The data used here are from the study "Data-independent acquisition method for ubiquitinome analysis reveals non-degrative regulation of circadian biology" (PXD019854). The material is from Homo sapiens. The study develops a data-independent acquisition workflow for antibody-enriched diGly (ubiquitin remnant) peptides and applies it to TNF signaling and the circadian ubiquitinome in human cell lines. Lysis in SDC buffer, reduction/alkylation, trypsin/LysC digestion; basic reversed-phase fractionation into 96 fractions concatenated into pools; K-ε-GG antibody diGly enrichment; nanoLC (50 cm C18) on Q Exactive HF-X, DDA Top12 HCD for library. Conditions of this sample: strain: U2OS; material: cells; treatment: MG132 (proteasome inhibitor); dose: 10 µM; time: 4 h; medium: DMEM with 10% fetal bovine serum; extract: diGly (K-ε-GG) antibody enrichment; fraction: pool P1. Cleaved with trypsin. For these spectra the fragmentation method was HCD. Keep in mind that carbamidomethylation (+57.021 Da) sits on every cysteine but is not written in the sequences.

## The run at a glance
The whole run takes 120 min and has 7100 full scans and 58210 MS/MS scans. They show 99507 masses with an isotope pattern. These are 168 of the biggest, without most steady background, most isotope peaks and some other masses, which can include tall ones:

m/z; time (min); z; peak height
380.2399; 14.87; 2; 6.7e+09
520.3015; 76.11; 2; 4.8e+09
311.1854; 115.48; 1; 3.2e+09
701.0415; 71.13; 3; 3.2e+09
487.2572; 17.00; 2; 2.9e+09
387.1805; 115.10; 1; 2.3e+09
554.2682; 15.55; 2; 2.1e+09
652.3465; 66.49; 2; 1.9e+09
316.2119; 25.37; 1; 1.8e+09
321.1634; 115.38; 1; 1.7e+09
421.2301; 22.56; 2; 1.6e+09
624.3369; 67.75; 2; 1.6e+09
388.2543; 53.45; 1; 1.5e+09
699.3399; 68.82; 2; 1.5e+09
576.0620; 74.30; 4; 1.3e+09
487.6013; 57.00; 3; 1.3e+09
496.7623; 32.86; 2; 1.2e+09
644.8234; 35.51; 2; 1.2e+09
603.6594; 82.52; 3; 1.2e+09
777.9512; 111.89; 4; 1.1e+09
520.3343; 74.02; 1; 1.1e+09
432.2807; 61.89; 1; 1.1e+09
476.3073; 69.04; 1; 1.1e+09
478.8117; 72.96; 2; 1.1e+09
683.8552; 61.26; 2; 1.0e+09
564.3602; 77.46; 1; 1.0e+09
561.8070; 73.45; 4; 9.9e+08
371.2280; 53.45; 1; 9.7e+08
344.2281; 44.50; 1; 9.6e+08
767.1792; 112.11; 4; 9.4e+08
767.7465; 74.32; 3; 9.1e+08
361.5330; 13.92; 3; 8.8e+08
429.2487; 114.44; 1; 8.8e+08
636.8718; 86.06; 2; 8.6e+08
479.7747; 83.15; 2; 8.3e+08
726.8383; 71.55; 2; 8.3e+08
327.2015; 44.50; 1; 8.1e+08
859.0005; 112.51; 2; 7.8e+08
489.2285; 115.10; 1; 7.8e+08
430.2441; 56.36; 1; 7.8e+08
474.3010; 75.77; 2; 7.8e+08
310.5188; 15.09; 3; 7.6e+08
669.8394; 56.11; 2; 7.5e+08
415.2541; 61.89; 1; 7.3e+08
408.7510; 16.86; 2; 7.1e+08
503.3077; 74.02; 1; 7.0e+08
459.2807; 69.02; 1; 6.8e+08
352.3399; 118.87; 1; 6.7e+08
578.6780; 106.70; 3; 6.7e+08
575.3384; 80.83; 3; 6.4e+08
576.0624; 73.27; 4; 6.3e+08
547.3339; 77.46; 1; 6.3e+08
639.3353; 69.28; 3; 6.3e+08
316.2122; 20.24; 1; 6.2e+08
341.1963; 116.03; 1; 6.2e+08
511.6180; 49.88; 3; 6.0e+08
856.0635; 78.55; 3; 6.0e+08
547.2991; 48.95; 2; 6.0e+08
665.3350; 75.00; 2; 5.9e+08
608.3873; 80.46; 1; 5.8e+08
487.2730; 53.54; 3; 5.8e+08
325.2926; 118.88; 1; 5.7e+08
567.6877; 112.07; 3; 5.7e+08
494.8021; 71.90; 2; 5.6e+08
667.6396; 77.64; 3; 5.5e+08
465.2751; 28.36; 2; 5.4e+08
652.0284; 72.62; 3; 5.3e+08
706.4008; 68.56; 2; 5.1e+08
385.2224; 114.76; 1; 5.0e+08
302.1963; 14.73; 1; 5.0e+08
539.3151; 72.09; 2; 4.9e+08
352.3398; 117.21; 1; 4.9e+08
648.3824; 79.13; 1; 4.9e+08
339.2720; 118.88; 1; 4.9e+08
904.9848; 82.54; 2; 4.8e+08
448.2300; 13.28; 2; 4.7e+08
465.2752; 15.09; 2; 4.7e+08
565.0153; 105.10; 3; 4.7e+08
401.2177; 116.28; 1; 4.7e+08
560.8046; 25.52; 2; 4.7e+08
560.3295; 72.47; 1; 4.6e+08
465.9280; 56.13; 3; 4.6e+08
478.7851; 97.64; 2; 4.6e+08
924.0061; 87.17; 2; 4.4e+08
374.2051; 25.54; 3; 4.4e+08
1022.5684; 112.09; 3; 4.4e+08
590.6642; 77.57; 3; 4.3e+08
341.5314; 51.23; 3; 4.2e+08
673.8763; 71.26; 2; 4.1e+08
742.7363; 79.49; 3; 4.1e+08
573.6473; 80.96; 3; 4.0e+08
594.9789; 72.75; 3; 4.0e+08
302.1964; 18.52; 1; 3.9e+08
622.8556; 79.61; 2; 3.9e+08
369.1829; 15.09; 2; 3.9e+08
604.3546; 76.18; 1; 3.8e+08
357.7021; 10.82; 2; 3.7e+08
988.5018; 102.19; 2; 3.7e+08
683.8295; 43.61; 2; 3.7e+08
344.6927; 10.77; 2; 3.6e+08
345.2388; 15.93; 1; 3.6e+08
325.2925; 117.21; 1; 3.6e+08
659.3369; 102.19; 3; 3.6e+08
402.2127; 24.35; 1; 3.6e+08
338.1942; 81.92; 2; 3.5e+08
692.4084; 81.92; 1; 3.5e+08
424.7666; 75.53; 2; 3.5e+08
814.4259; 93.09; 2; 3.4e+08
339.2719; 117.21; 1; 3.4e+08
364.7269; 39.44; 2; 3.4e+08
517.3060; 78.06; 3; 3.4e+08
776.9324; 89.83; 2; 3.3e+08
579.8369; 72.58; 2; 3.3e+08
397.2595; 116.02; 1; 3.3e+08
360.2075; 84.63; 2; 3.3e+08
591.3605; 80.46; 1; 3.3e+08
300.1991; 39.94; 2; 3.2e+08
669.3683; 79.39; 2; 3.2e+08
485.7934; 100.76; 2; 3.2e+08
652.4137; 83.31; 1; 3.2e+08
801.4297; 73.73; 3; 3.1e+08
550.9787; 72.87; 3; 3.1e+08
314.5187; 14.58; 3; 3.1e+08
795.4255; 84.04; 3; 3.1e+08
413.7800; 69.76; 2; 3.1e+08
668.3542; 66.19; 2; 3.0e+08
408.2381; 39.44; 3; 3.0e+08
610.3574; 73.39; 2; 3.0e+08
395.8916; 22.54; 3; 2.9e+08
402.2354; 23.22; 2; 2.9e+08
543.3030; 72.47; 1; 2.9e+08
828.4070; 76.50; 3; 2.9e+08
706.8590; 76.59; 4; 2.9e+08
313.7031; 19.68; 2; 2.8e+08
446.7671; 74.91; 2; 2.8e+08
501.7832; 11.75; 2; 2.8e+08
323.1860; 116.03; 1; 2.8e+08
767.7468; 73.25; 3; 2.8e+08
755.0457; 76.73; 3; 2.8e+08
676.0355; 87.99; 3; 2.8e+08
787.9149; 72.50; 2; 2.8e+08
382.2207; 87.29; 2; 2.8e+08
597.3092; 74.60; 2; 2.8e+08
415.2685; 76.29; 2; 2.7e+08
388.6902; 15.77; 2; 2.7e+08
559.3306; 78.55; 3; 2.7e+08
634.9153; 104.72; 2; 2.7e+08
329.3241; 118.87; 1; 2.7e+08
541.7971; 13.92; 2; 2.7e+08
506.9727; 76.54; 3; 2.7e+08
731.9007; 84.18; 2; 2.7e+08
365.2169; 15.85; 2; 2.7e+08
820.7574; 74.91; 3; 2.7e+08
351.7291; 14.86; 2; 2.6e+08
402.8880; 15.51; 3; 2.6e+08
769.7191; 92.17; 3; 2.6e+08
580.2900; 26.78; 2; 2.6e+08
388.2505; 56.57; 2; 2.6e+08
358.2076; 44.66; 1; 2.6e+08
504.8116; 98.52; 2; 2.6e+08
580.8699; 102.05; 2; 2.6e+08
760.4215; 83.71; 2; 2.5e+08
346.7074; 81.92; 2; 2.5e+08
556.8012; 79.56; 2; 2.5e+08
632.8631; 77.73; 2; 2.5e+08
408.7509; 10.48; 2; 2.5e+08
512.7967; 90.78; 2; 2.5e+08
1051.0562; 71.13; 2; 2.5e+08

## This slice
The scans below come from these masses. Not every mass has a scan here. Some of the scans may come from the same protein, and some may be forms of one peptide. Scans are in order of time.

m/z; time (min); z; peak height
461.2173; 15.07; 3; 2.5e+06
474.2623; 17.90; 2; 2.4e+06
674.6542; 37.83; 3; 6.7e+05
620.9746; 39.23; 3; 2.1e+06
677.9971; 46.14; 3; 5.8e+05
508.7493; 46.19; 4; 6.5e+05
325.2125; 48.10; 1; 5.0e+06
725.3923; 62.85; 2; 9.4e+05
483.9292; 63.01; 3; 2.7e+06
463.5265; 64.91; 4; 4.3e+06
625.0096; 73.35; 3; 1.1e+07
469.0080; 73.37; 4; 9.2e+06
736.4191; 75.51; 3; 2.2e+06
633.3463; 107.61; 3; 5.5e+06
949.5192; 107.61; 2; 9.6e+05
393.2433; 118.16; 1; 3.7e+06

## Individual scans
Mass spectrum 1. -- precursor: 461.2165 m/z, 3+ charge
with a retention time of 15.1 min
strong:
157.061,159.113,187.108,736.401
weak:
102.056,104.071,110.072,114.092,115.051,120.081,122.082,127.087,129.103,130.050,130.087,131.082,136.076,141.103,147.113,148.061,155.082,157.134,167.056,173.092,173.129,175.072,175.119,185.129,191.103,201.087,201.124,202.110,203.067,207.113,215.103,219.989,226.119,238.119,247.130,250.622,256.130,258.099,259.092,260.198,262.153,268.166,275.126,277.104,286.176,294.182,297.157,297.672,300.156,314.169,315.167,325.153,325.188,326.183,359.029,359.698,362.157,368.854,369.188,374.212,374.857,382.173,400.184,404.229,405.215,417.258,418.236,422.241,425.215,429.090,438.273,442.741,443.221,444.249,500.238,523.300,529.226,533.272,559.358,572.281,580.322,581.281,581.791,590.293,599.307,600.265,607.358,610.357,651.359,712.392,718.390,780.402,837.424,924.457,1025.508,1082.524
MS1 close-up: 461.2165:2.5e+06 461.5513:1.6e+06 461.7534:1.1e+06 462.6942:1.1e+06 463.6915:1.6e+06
Ranking:
1) SDPGTSGEAYK[GG]R (90%)
From: Presenilin-associated rhomboid-like protein, mitochondrial (PARL, Q9H300)
Fragment ions: 102.06 Imm-E | 136.08 Imm-Y | 175.07 a2 | 175.12 y1 | 203.07 b2 | 326.18 y4^2+ | 417.26 y2 | 580.32 y3 | 590.29 y10^2+ | 651.36 y4 | 780.40 y5 | 837.42 y6 | 924.46 y7 | 1025.51 y8 | 1082.52 y9

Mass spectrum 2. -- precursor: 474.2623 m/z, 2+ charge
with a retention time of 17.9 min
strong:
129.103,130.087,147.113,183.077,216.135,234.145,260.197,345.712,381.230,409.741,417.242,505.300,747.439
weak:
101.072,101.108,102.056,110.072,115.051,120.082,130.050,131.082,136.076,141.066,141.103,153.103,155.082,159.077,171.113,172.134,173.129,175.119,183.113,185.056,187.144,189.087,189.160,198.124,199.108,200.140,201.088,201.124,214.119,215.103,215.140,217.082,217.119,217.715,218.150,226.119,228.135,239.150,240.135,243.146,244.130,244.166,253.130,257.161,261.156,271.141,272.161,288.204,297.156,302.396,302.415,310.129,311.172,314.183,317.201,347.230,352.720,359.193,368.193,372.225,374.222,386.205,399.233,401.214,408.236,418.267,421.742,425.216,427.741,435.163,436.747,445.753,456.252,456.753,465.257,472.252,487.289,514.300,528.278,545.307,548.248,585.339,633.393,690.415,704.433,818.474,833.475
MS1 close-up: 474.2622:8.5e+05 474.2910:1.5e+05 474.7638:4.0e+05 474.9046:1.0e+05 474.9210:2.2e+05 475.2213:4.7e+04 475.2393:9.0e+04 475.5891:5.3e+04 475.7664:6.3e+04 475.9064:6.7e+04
Ranking:
1) [Acetyl]-SAK[GG]SAISK (99%)
From: Syntaxin-binding protein 6 (STXBP6, Q8NFX7)
Fragment ions: 101.11 Imm-K | 102.06 a1 | 129.10 y1-H2O | 130.05 b1 | 130.09 y1-NH3 | 147.11 y1 | 183.08 b2-H2O | 201.09 b2 | 201.12 y4-NH3^2+ | 216.14 y2-H2O | 217.12 y2-NH3 | 234.15 y2 | 272.16 internal SAI | 347.23 y3 | 359.19 internal SAIS | 374.22 y6^2+ | 401.21 b7^2+ | 409.74 y7^2+ | 418.27 y4 | 425.22 b3-H2O | 465.26 parent-H2O^2+ | 472.25 internal AK[GG]SA | 487.29 y5-H2O | 505.30 y5 | 514.30 internal K[GG]SAI | 747.44 y6 | 818.47 y7

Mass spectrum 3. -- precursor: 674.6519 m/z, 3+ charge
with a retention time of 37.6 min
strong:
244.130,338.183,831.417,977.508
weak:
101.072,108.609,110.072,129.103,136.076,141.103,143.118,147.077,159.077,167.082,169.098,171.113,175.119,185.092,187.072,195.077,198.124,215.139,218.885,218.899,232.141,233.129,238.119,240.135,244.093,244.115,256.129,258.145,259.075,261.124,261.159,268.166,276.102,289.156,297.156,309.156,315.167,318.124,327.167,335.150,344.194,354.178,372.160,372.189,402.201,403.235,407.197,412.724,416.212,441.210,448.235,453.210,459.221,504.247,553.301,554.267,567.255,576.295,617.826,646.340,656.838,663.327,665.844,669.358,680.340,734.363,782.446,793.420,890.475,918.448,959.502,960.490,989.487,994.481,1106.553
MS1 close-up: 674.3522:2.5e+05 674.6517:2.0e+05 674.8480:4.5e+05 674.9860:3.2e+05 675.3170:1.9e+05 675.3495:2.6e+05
Ranking:
1) QM[Oxidation]LSK[GG]EADASPASAGICR (99%)
From: Nuclear pore complex protein Nup85 (NUP85, Q9BW27)
Fragment ions: 101.07 a1 | 175.12 y1 | 259.08 b2-NH3 | 276.10 b2 | 318.12 y2-NH3 | 335.15 y2 | 372.16 b3-NH3 | 416.21 y8^2+ | 448.24 y3 | 576.30 y5 | 663.33 y6 | 734.36 y7 | 831.42 y8 | 989.49 y10

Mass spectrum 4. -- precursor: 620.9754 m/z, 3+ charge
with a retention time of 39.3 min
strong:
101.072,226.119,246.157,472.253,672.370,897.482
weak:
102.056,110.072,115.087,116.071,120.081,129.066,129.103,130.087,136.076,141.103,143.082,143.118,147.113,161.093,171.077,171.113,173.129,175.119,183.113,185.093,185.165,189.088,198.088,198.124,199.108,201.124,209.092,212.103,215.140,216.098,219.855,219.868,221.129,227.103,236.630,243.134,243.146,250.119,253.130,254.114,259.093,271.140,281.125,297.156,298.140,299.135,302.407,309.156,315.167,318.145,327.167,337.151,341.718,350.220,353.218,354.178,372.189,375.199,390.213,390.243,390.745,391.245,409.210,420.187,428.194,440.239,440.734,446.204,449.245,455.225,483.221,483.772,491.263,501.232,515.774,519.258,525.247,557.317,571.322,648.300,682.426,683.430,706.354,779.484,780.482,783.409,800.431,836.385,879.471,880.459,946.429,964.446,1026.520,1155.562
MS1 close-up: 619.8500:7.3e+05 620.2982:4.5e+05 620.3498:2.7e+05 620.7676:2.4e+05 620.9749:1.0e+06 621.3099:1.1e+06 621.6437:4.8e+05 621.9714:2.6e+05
Ranking:
1) GASTFK[GG]EEPQTVPEAR (99%)
From: Transcription factor JunB (JUNB, P17275)
Fragment ions: 101.07 a2 | 102.06 Imm-E | 120.08 Imm-F | 129.07 b2 | 161.09 internal ST-CO | 171.08 internal ST-H2O | 173.13 internal TV-CO | 175.12 y1 | 183.11 internal TV-H2O | 189.09 internal ST | 198.09 b3-H2O | 198.12 internal PQ-CO | 199.11 internal EP-CO | 201.12 internal TV | 209.09 internal EP-H2O | 216.10 b3 | 226.12 internal PQ | 227.10 internal EP | 236.63 y4^2+ | 246.16 y2 | 259.09 internal EE | 298.14 internal PEA | 299.14 b4-H2O | 309.16 internal PQT-H2O | 327.17 internal PQT | 354.18 internal K[GG]E-H2O | 372.19 internal K[GG]E | 375.20 y3 | 390.21 internal FK[GG] | 440.24 y8-H2O^2+ | 440.73 y8-NH3^2+ | 446.20 b5-H2O | 449.25 y8^2+ | 455.23 y4-NH3 | 472.25 y4 | 483.22 internal K[GG]EE-H2O | 491.26 internal TFK[GG] | 501.23 internal K[GG]EE | 519.26 internal FK[GG]E | 571.32 y5 | 648.30 internal FK[GG]EE | 672.37 y6 | 706.35 b6 | 783.41 y7-NH3 | 800.43 y7 | 879.47 y8-H2O | 880.46 y8-NH3 | 897.48 y8 | 946.43 b8-H2O | 964.45 b8 | 1026.52 y9 | 1155.56 y10

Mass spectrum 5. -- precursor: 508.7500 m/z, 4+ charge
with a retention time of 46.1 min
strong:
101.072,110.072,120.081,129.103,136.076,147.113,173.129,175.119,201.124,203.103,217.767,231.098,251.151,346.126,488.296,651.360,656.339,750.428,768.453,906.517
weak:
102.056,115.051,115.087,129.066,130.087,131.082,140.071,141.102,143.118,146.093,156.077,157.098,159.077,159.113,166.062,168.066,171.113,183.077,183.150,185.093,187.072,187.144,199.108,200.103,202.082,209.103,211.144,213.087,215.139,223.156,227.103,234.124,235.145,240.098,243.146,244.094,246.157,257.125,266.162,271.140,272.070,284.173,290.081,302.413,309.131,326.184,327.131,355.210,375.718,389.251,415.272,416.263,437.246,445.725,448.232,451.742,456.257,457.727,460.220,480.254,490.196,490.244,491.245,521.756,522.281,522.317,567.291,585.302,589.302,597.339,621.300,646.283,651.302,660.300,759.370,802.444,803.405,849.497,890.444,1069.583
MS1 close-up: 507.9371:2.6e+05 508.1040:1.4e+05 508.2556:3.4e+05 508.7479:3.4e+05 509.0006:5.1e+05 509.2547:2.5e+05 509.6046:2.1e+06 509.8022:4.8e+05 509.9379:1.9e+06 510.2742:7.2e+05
Ranking:
1) TEDLK[GG]NSAQQFAETAHK (99%)
From: Syntaxin-binding protein 6 (STXBP6, Q8NFX7)
Fragment ions: 101.07 Imm-Q | 102.06 Imm-E | 110.07 Imm-H | 120.08 Imm-F | 129.10 y1-H2O | 130.09 y1-NH3 | 147.11 y1 | 203.10 a2 | 213.09 b2-H2O | 231.10 b2 | 266.16 y2-H2O | 284.17 y2 | 346.13 b3 | 355.21 y3 | 456.26 y4 | 457.73 y8-NH3^2+ | 521.76 y9-NH3^2+ | 567.29 y5-H2O | 585.30 y5 | 656.34 y6 | 803.41 y7

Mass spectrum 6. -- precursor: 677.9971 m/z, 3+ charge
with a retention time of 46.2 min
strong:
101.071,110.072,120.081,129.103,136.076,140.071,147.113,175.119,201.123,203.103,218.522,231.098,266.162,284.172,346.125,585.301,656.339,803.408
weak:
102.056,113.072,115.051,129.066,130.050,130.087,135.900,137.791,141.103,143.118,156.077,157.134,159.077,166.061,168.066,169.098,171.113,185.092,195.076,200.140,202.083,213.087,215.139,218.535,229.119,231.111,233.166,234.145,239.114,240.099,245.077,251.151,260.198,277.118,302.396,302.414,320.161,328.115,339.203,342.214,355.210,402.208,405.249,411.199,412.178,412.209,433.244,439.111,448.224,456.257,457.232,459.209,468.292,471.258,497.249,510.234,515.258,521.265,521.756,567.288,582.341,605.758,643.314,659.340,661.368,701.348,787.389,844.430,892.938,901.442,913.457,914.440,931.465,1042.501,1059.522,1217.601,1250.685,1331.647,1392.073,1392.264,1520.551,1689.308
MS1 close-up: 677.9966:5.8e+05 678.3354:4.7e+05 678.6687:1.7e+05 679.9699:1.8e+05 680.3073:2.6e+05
The same neutral mass as scan 5, at another charge and at about the same time. Recurring here: that scan's b3, y1, y2, y3, y4, y5, y6 and y7.
Ranking:
1) TEDLK[GG]NSAQQFAETAHK (99%)
From: Syntaxin-binding protein 6 (STXBP6, Q8NFX7)
Fragment ions: 101.07 Imm-Q | 102.06 Imm-E | 110.07 Imm-H | 120.08 Imm-F | 129.10 y1-H2O | 130.09 y1-NH3 | 147.11 y1 | 159.08 internal SA | 201.12 internal DL-CO | 202.08 internal NS | 203.10 a2 | 213.09 b2-H2O | 229.12 internal DL | 231.10 b2 | 245.08 internal ED | 266.16 y2-H2O | 284.17 y2 | 320.16 y6-NH3^2+ | 328.12 b3-H2O | 346.13 b3 | 355.21 y3 | 402.21 y7^2+ | 456.26 y4 | 457.23 y8-H2O^2+ | 459.21 b4 | 471.26 internal DLK[GG] | 515.26 internal K[GG]NSA | 521.27 y9-H2O^2+ | 521.76 y9-NH3^2+ | 567.29 y5-H2O | 585.30 y5 | 656.34 y6 | 701.35 b5 | 787.39 y13^2+ | 803.41 y7 | 892.94 y15-NH3^2+ | 901.44 y15^2+ | 913.46 y8-H2O | 914.44 y8-NH3 | 931.47 y8 | 1042.50 y9-NH3 | 1059.52 y9 | 1217.60 y11 | 1331.65 y12

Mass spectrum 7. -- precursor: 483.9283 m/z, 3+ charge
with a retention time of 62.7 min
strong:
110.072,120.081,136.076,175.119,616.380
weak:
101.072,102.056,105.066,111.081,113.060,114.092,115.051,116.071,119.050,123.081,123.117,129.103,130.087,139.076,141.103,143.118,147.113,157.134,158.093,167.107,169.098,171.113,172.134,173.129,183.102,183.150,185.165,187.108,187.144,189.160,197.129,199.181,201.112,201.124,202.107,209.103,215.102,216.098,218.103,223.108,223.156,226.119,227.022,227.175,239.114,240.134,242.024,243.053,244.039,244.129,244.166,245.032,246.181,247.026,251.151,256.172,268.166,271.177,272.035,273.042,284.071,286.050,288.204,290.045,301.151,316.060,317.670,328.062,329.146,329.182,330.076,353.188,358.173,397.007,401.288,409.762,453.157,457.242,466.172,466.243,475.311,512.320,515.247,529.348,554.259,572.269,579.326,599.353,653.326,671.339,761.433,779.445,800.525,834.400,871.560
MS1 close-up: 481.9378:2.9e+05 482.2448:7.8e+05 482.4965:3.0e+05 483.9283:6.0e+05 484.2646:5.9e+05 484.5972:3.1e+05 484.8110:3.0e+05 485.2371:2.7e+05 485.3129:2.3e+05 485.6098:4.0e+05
Ranking:
1) K[GG]DVDVYSQILR (99%)
From: Nuclear pore complex protein Nup85 (NUP85, Q9BW27)
Fragment ions: 101.07 Imm-Q | 136.08 Imm-Y | 158.09 y1-NH3 | 175.12 y1 | 187.11 internal DV-CO | 199.18 internal IL-CO | 215.10 internal DV | 216.10 internal SQ | 227.18 internal IL | 271.18 y2-NH3 | 288.20 y2 | 329.18 internal SQI | 358.17 b2 | 401.29 y3 | 457.24 b3 | 512.32 y4-NH3 | 529.35 y4 | 554.26 b4-H2O | 572.27 b4 | 599.35 y5-NH3 | 616.38 y5 | 653.33 b5-H2O | 671.34 b5 | 761.43 y6-H2O | 779.45 y6 | 834.40 b6

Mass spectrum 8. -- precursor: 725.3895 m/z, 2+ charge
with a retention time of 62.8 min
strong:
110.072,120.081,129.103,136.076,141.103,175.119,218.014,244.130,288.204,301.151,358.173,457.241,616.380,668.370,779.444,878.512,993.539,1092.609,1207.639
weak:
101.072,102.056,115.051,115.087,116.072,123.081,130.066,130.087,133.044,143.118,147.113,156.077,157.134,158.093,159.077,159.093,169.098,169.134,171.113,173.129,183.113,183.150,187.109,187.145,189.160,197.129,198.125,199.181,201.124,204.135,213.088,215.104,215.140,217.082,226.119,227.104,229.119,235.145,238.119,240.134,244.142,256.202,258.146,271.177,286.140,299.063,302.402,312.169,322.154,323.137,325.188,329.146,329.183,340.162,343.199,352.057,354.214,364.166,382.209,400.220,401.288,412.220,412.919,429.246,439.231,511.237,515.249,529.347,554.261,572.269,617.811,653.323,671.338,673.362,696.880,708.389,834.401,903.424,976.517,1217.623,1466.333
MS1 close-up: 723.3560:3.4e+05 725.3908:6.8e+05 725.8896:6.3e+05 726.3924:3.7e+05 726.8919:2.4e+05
The same neutral mass as scan 7, in a different charge state and at about the same time. Recurring here: that scan's b5, b6, y1, y2, y3, y4, y5 and y6.
Ranking:
1) K[GG]DVDVYSQILR (99%)
From: Nuclear pore complex protein Nup85 (NUP85, Q9BW27)
Fragment ions: 101.07 Imm-Q | 136.08 Imm-Y | 158.09 y1-NH3 | 175.12 y1 | 187.11 internal DV-CO | 215.10 internal DV | 271.18 y2-NH3 | 288.20 y2 | 329.18 internal SQI | 340.16 b2-H2O | 358.17 b2 | 401.29 y3 | 429.25 a3 | 439.23 b3-H2O | 457.24 b3 | 529.35 y4 | 554.26 b4-H2O | 572.27 b4 | 616.38 y5 | 653.32 b5-H2O | 671.34 b5 | 779.44 y6 | 834.40 b6 | 878.51 y7 | 903.42 b7-H2O | 976.52 y8-NH3 | 993.54 y8 | 1092.61 y9 | 1207.64 y10

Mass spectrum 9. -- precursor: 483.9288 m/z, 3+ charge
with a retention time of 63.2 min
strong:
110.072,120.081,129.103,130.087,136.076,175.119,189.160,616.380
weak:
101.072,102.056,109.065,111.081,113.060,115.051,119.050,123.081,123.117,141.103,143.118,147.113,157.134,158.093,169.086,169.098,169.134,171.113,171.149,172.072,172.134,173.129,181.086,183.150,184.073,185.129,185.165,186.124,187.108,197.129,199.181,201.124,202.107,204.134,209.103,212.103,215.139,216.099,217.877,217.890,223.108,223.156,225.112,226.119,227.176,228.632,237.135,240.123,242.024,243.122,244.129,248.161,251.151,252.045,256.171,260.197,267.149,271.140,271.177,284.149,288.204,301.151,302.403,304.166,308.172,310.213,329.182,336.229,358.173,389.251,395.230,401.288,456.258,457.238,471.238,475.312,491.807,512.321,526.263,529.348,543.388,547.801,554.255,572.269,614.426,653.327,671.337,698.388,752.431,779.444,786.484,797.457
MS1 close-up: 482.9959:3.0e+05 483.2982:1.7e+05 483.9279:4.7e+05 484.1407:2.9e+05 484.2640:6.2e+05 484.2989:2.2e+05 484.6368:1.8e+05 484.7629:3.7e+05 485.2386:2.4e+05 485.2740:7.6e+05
Same neutral mass as scan 8, in a different charge state and at about the same time. Shared peaks include scan 8's b4, b5, y1, y2, y3, y4, y5 and y6.
Ranking:
1) K[GG]DVDVYSQILR (99%)
From: Nuclear pore complex protein Nup85 (NUP85, Q9BW27)
Fragment ions: 101.07 Imm-Q | 136.08 Imm-Y | 158.09 y1-NH3 | 175.12 y1 | 271.18 y2-NH3 | 288.20 y2 | 329.18 internal SQI | 358.17 b2 | 401.29 y3 | 457.24 b3 | 512.32 y4-NH3 | 529.35 y4 | 554.26 b4-H2O | 572.27 b4 | 616.38 y5 | 653.33 b5-H2O | 671.34 b5 | 779.44 y6
Likely also present: GNVGFVFTK (2+, m/z 484.76): 147.11 y1 | 172.07 b2 | 248.16 y2 | 271.14 b3 | 395.23 y3 | 698.39 y6 | 797.46 y7

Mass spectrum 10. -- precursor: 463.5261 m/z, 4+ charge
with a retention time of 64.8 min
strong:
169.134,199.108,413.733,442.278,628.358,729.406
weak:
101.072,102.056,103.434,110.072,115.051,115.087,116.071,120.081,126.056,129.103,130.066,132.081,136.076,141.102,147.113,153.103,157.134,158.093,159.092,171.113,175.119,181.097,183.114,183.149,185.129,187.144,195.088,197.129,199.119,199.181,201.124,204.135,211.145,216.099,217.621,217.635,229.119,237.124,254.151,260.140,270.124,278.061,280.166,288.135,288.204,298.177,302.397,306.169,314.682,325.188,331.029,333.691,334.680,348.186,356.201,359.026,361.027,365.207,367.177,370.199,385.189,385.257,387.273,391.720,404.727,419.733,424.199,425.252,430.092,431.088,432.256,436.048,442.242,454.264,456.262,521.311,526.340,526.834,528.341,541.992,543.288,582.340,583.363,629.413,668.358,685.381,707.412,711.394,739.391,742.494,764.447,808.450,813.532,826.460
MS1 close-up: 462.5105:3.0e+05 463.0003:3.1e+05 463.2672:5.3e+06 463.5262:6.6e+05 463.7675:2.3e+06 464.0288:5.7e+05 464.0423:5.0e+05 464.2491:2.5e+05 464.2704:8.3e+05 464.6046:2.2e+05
Ranking:
1) IPLNTEQK[GG]ALK[GG]VLR (40%)
2) anything else (60%)
From: Nuclear pore complex protein Nup85 (NUP85, Q9BW27), if the peptide is right
Fragment ions: 101.07 Imm-Q | 102.06 Imm-E | 158.09 y1-NH3 | 175.12 y1 | 183.15 a2 | 211.15 b2 | 288.20 y2 | 387.27 y3 | 521.31 b5-H2O | 528.34 y7^2+ | 629.41 y4 | 668.36 b6 | 707.41 y10^2+ | 742.49 y5 | 813.53 y6

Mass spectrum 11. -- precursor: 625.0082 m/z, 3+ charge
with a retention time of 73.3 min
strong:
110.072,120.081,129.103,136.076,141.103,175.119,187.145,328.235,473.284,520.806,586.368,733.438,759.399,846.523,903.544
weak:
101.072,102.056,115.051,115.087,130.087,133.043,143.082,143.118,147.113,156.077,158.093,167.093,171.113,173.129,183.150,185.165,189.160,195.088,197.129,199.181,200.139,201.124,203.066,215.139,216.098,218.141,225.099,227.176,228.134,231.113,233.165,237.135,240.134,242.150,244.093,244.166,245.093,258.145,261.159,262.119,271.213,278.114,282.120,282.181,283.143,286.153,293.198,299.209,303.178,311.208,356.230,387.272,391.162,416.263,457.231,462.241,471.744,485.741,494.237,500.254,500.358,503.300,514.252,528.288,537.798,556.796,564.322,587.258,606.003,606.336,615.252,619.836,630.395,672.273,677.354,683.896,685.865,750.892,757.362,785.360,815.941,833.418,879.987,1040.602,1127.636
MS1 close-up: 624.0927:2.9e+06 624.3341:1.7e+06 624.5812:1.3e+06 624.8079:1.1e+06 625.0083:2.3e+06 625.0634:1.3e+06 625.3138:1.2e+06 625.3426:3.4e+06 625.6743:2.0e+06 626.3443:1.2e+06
Ranking:
1) K[GG]LFNESHGIFLGLQR (99%)
From: Nuclear pore complex protein Nup85 (NUP85, Q9BW27)
Fragment ions: 101.07 Imm-Q | 102.06 Imm-E | 110.07 Imm-H | 120.08 Imm-F | 143.12 internal GI-CO | 158.09 y1-NH3 | 167.09 internal HG-CO | 171.11 internal GI | 175.12 y1 | 195.09 internal HG | 216.10 internal NE-CO | 225.10 internal SH | 233.17 internal LF-CO | 242.15 internal LQ | 244.09 internal NE | 261.16 internal LF | 262.12 internal FN | 282.12 internal SHG | 286.15 y2-NH3 | 303.18 y2 | 328.24 a2 | 356.23 b2 | 391.16 internal FNE | 416.26 y3 | 473.28 y4 | 485.74 b7^2+ | 503.30 b3 | 514.25 b8^2+ | 520.81 y9^2+ | 564.32 y10^2+ | 586.37 y5 | 619.84 y11-H2O^2+ | 677.35 y12-NH3^2+ | 685.87 y12^2+ | 733.44 y6 | 750.89 y13-NH3^2+ | 759.40 y13^2+ | 815.94 y14^2+ | 833.42 b6 | 846.52 y7 | 903.54 y8 | 1040.60 y9 | 1127.64 y10

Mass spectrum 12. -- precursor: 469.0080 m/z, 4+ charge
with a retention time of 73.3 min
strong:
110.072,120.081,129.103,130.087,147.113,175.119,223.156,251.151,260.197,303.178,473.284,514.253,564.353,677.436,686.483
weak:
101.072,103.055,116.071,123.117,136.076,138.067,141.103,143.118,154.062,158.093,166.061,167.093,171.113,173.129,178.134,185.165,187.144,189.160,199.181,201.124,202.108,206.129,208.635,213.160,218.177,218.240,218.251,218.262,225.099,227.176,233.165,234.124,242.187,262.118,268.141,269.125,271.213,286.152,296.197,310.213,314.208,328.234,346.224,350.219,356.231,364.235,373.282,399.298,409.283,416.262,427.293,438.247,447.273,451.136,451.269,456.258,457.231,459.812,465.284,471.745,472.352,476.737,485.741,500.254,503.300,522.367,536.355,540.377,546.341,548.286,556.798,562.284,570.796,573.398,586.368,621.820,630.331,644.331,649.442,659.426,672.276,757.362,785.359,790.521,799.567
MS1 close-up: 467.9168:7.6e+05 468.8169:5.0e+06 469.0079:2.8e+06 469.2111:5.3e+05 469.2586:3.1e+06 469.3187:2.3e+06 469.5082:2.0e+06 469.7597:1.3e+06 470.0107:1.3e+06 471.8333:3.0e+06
Same neutral mass as scan 11, in a different charge state and at about the same time. The peaks in common include that scan's b3, b7^2+, b8^2+, y1, y2, y3, y4 and y5.
Ranking:
1) K[GG]LFNESHGIFLGLQR (99%)
From: Nuclear pore complex protein Nup85 (NUP85, Q9BW27)
Fragment ions: 101.07 Imm-Q | 110.07 Imm-H | 120.08 Imm-F | 158.09 y1-NH3 | 175.12 y1 | 208.64 y3^2+ | 286.15 y2-NH3 | 303.18 y2 | 328.23 a2 | 356.23 b2 | 416.26 y3 | 456.26 y4-NH3 | 473.28 y4 | 476.74 b7-H2O^2+ | 485.74 b7^2+ | 503.30 b3 | 514.25 b8^2+ | 562.28 b9-NH3^2+ | 570.80 b9^2+ | 586.37 y5 | 644.33 b10^2+
Likely also present: HLLTVLLK (2+, m/z 468.82): 147.11 y1 | 251.15 b2 | 260.20 y2 | 364.24 b3 | 373.28 y3 | 465.28 b4 | 472.35 y4 | 564.35 b5 | 573.40 y5 | 677.44 b6 | 686.48 y6 | 790.52 b7 | 799.57 y7

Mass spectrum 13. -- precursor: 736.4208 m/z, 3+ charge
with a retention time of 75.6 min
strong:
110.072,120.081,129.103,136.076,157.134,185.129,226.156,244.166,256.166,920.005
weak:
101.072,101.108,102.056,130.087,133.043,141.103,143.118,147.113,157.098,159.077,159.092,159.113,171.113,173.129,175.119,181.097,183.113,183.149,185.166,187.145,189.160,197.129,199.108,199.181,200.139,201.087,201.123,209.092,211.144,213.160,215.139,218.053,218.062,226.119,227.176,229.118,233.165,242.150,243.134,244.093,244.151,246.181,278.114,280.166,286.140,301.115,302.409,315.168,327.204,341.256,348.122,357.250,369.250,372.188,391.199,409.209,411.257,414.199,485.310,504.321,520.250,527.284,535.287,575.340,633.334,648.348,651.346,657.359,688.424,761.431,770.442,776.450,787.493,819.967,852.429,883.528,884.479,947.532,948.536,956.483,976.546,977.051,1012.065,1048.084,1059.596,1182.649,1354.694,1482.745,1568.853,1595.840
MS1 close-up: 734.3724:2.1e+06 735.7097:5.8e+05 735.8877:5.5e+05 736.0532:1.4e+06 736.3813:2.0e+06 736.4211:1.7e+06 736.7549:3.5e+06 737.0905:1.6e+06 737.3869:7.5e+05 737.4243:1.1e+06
Ranking:
1) LAAIAESGVERQVLLGDQIPK (99%)
From: Proteasome subunit beta type-6 (PSMB6, P28072)
Fragment ions: 101.07 Imm-Q | 101.11 Imm-K | 102.06 Imm-E | 129.10 y1-H2O | 130.09 y1-NH3 | 143.12 internal LG-CO | 147.11 y1 | 157.10 internal GV | 157.13 a2 | 171.11 internal LG | 183.15 internal IP-CO | 185.13 b2 | 185.17 internal VL-CO | 199.18 internal LL-CO | 201.09 internal AE | 201.12 internal VE-CO | 211.14 internal IP | 213.16 internal VL | 226.16 y2-H2O | 227.18 internal LL | 229.12 internal VE | 242.15 internal QI | 244.09 internal DQ | 244.17 y2 | 256.17 b3 | 286.14 internal GVE | 301.12 internal GDQ | 327.20 internal AAIA | 341.26 a4 | 357.25 y3 | 369.25 b4 | 414.20 internal LGDQ | 485.31 y4 | 657.36 y6 | 770.44 y7 | 776.45 y14^2+ | 819.97 y15^2+ | 883.53 y8 | 884.48 y16^2+ | 920.01 y17^2+ | 976.55 y18^2+ | 977.05 y18^2+ isotope | 1012.07 y19^2+

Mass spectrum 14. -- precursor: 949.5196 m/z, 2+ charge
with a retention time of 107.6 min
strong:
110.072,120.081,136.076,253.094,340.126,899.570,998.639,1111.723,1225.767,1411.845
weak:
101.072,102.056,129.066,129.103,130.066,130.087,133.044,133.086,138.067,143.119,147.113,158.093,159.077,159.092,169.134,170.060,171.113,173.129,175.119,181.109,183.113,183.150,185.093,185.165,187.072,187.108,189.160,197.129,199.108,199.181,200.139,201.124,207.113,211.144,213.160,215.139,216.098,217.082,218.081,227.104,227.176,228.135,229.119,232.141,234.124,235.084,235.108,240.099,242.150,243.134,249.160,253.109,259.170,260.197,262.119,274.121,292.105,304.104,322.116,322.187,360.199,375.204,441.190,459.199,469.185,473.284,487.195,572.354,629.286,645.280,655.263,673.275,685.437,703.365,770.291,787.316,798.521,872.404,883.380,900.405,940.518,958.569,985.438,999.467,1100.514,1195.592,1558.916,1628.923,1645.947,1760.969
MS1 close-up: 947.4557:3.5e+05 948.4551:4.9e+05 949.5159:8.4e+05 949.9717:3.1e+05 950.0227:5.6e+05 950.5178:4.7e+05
Ranking:
1) HDSFWNLVTILVLQGR (99%)
From: Nuclear pore complex protein Nup85 (NUP85, Q9BW27)
Fragment ions: 101.07 Imm-Q | 110.07 Imm-H | 120.08 Imm-F | 158.09 y1-NH3 | 159.09 Imm-W | 173.13 internal VT-CO | 175.12 y1 | 183.11 internal VT-H2O | 185.17 internal LV-CO | 197.13 internal TI-H2O | 199.18 internal IL-CO | 200.14 internal NL-CO | 201.12 internal VT | 207.11 internal SF-CO | 213.16 internal LV | 215.14 internal TI | 227.18 internal IL | 228.14 internal NL | 232.14 y2 | 235.08 b2-H2O | 235.11 internal SF | 242.15 internal LQ | 253.09 b2 | 322.12 b3-H2O | 340.13 b3 | 360.20 y3 | 459.20 a4 | 469.19 b4-H2O | 473.28 y4 | 487.20 b4 | 572.35 y5 | 645.28 a5 | 655.26 b5-H2O | 673.28 b5 | 685.44 y6 | 770.29 b6-NH3 | 787.32 b6 | 798.52 y7 | 872.40 a7 | 883.38 b7-NH3 | 899.57 y8 | 900.41 b7 | 940.52 parent-H2O^2+ | 998.64 y9 | 999.47 b8 | 1100.51 b9 | 1111.72 y10 | 1195.59 b10-H2O | 1225.77 y11 | 1411.85 y12 | 1558.92 y13 | 1628.92 y14-NH3 | 1645.95 y14 | 1760.97 y15

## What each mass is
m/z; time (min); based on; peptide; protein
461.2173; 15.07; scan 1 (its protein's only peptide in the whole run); SDPGTSGEAYK[GG]R; PARL (rests on one peptide)
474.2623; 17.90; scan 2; [Acetyl]-SAK[GG]SAISK; STXBP6
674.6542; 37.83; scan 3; QM[Oxidation]LSK[GG]EADASPASAGICR; NUP85
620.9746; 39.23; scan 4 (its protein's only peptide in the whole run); GASTFK[GG]EEPQTVPEAR; JUNB (rests on one peptide)
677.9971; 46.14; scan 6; TEDLK[GG]NSAQQFAETAHK; STXBP6
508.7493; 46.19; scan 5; TEDLK[GG]NSAQQFAETAHK; STXBP6
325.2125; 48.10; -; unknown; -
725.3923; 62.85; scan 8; K[GG]DVDVYSQILR; NUP85
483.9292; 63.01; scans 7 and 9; K[GG]DVDVYSQILR; NUP85
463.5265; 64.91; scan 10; IPLNTEQK[GG]ALK[GG]VLR (only a guess); NUP85, if the peptide is right
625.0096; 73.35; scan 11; K[GG]LFNESHGIFLGLQR; NUP85
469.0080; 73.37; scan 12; K[GG]LFNESHGIFLGLQR; NUP85
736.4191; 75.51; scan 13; LAAIAESGVERQVLLGDQIPK; PSMB6
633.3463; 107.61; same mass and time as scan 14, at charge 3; HDSFWNLVTILVLQGR; NUP85
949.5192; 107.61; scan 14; HDSFWNLVTILVLQGR; NUP85
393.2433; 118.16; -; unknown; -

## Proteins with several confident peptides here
- Scans 2, 5 and 6: 2 peptides of Syntaxin-binding protein 6 (STXBP6, Q8NFX7). These scans cover residues 2-9 and 187-203 of its 210 residues.
- Scans 3, 7, 8, 9, 11, 12 and 14: 4 peptides of Nuclear pore complex protein Nup85 (NUP85, Q9BW27). These scans cover residues 59-84, 193-208 and 214-231 of its 656 residues. Scan 10 may belong here too.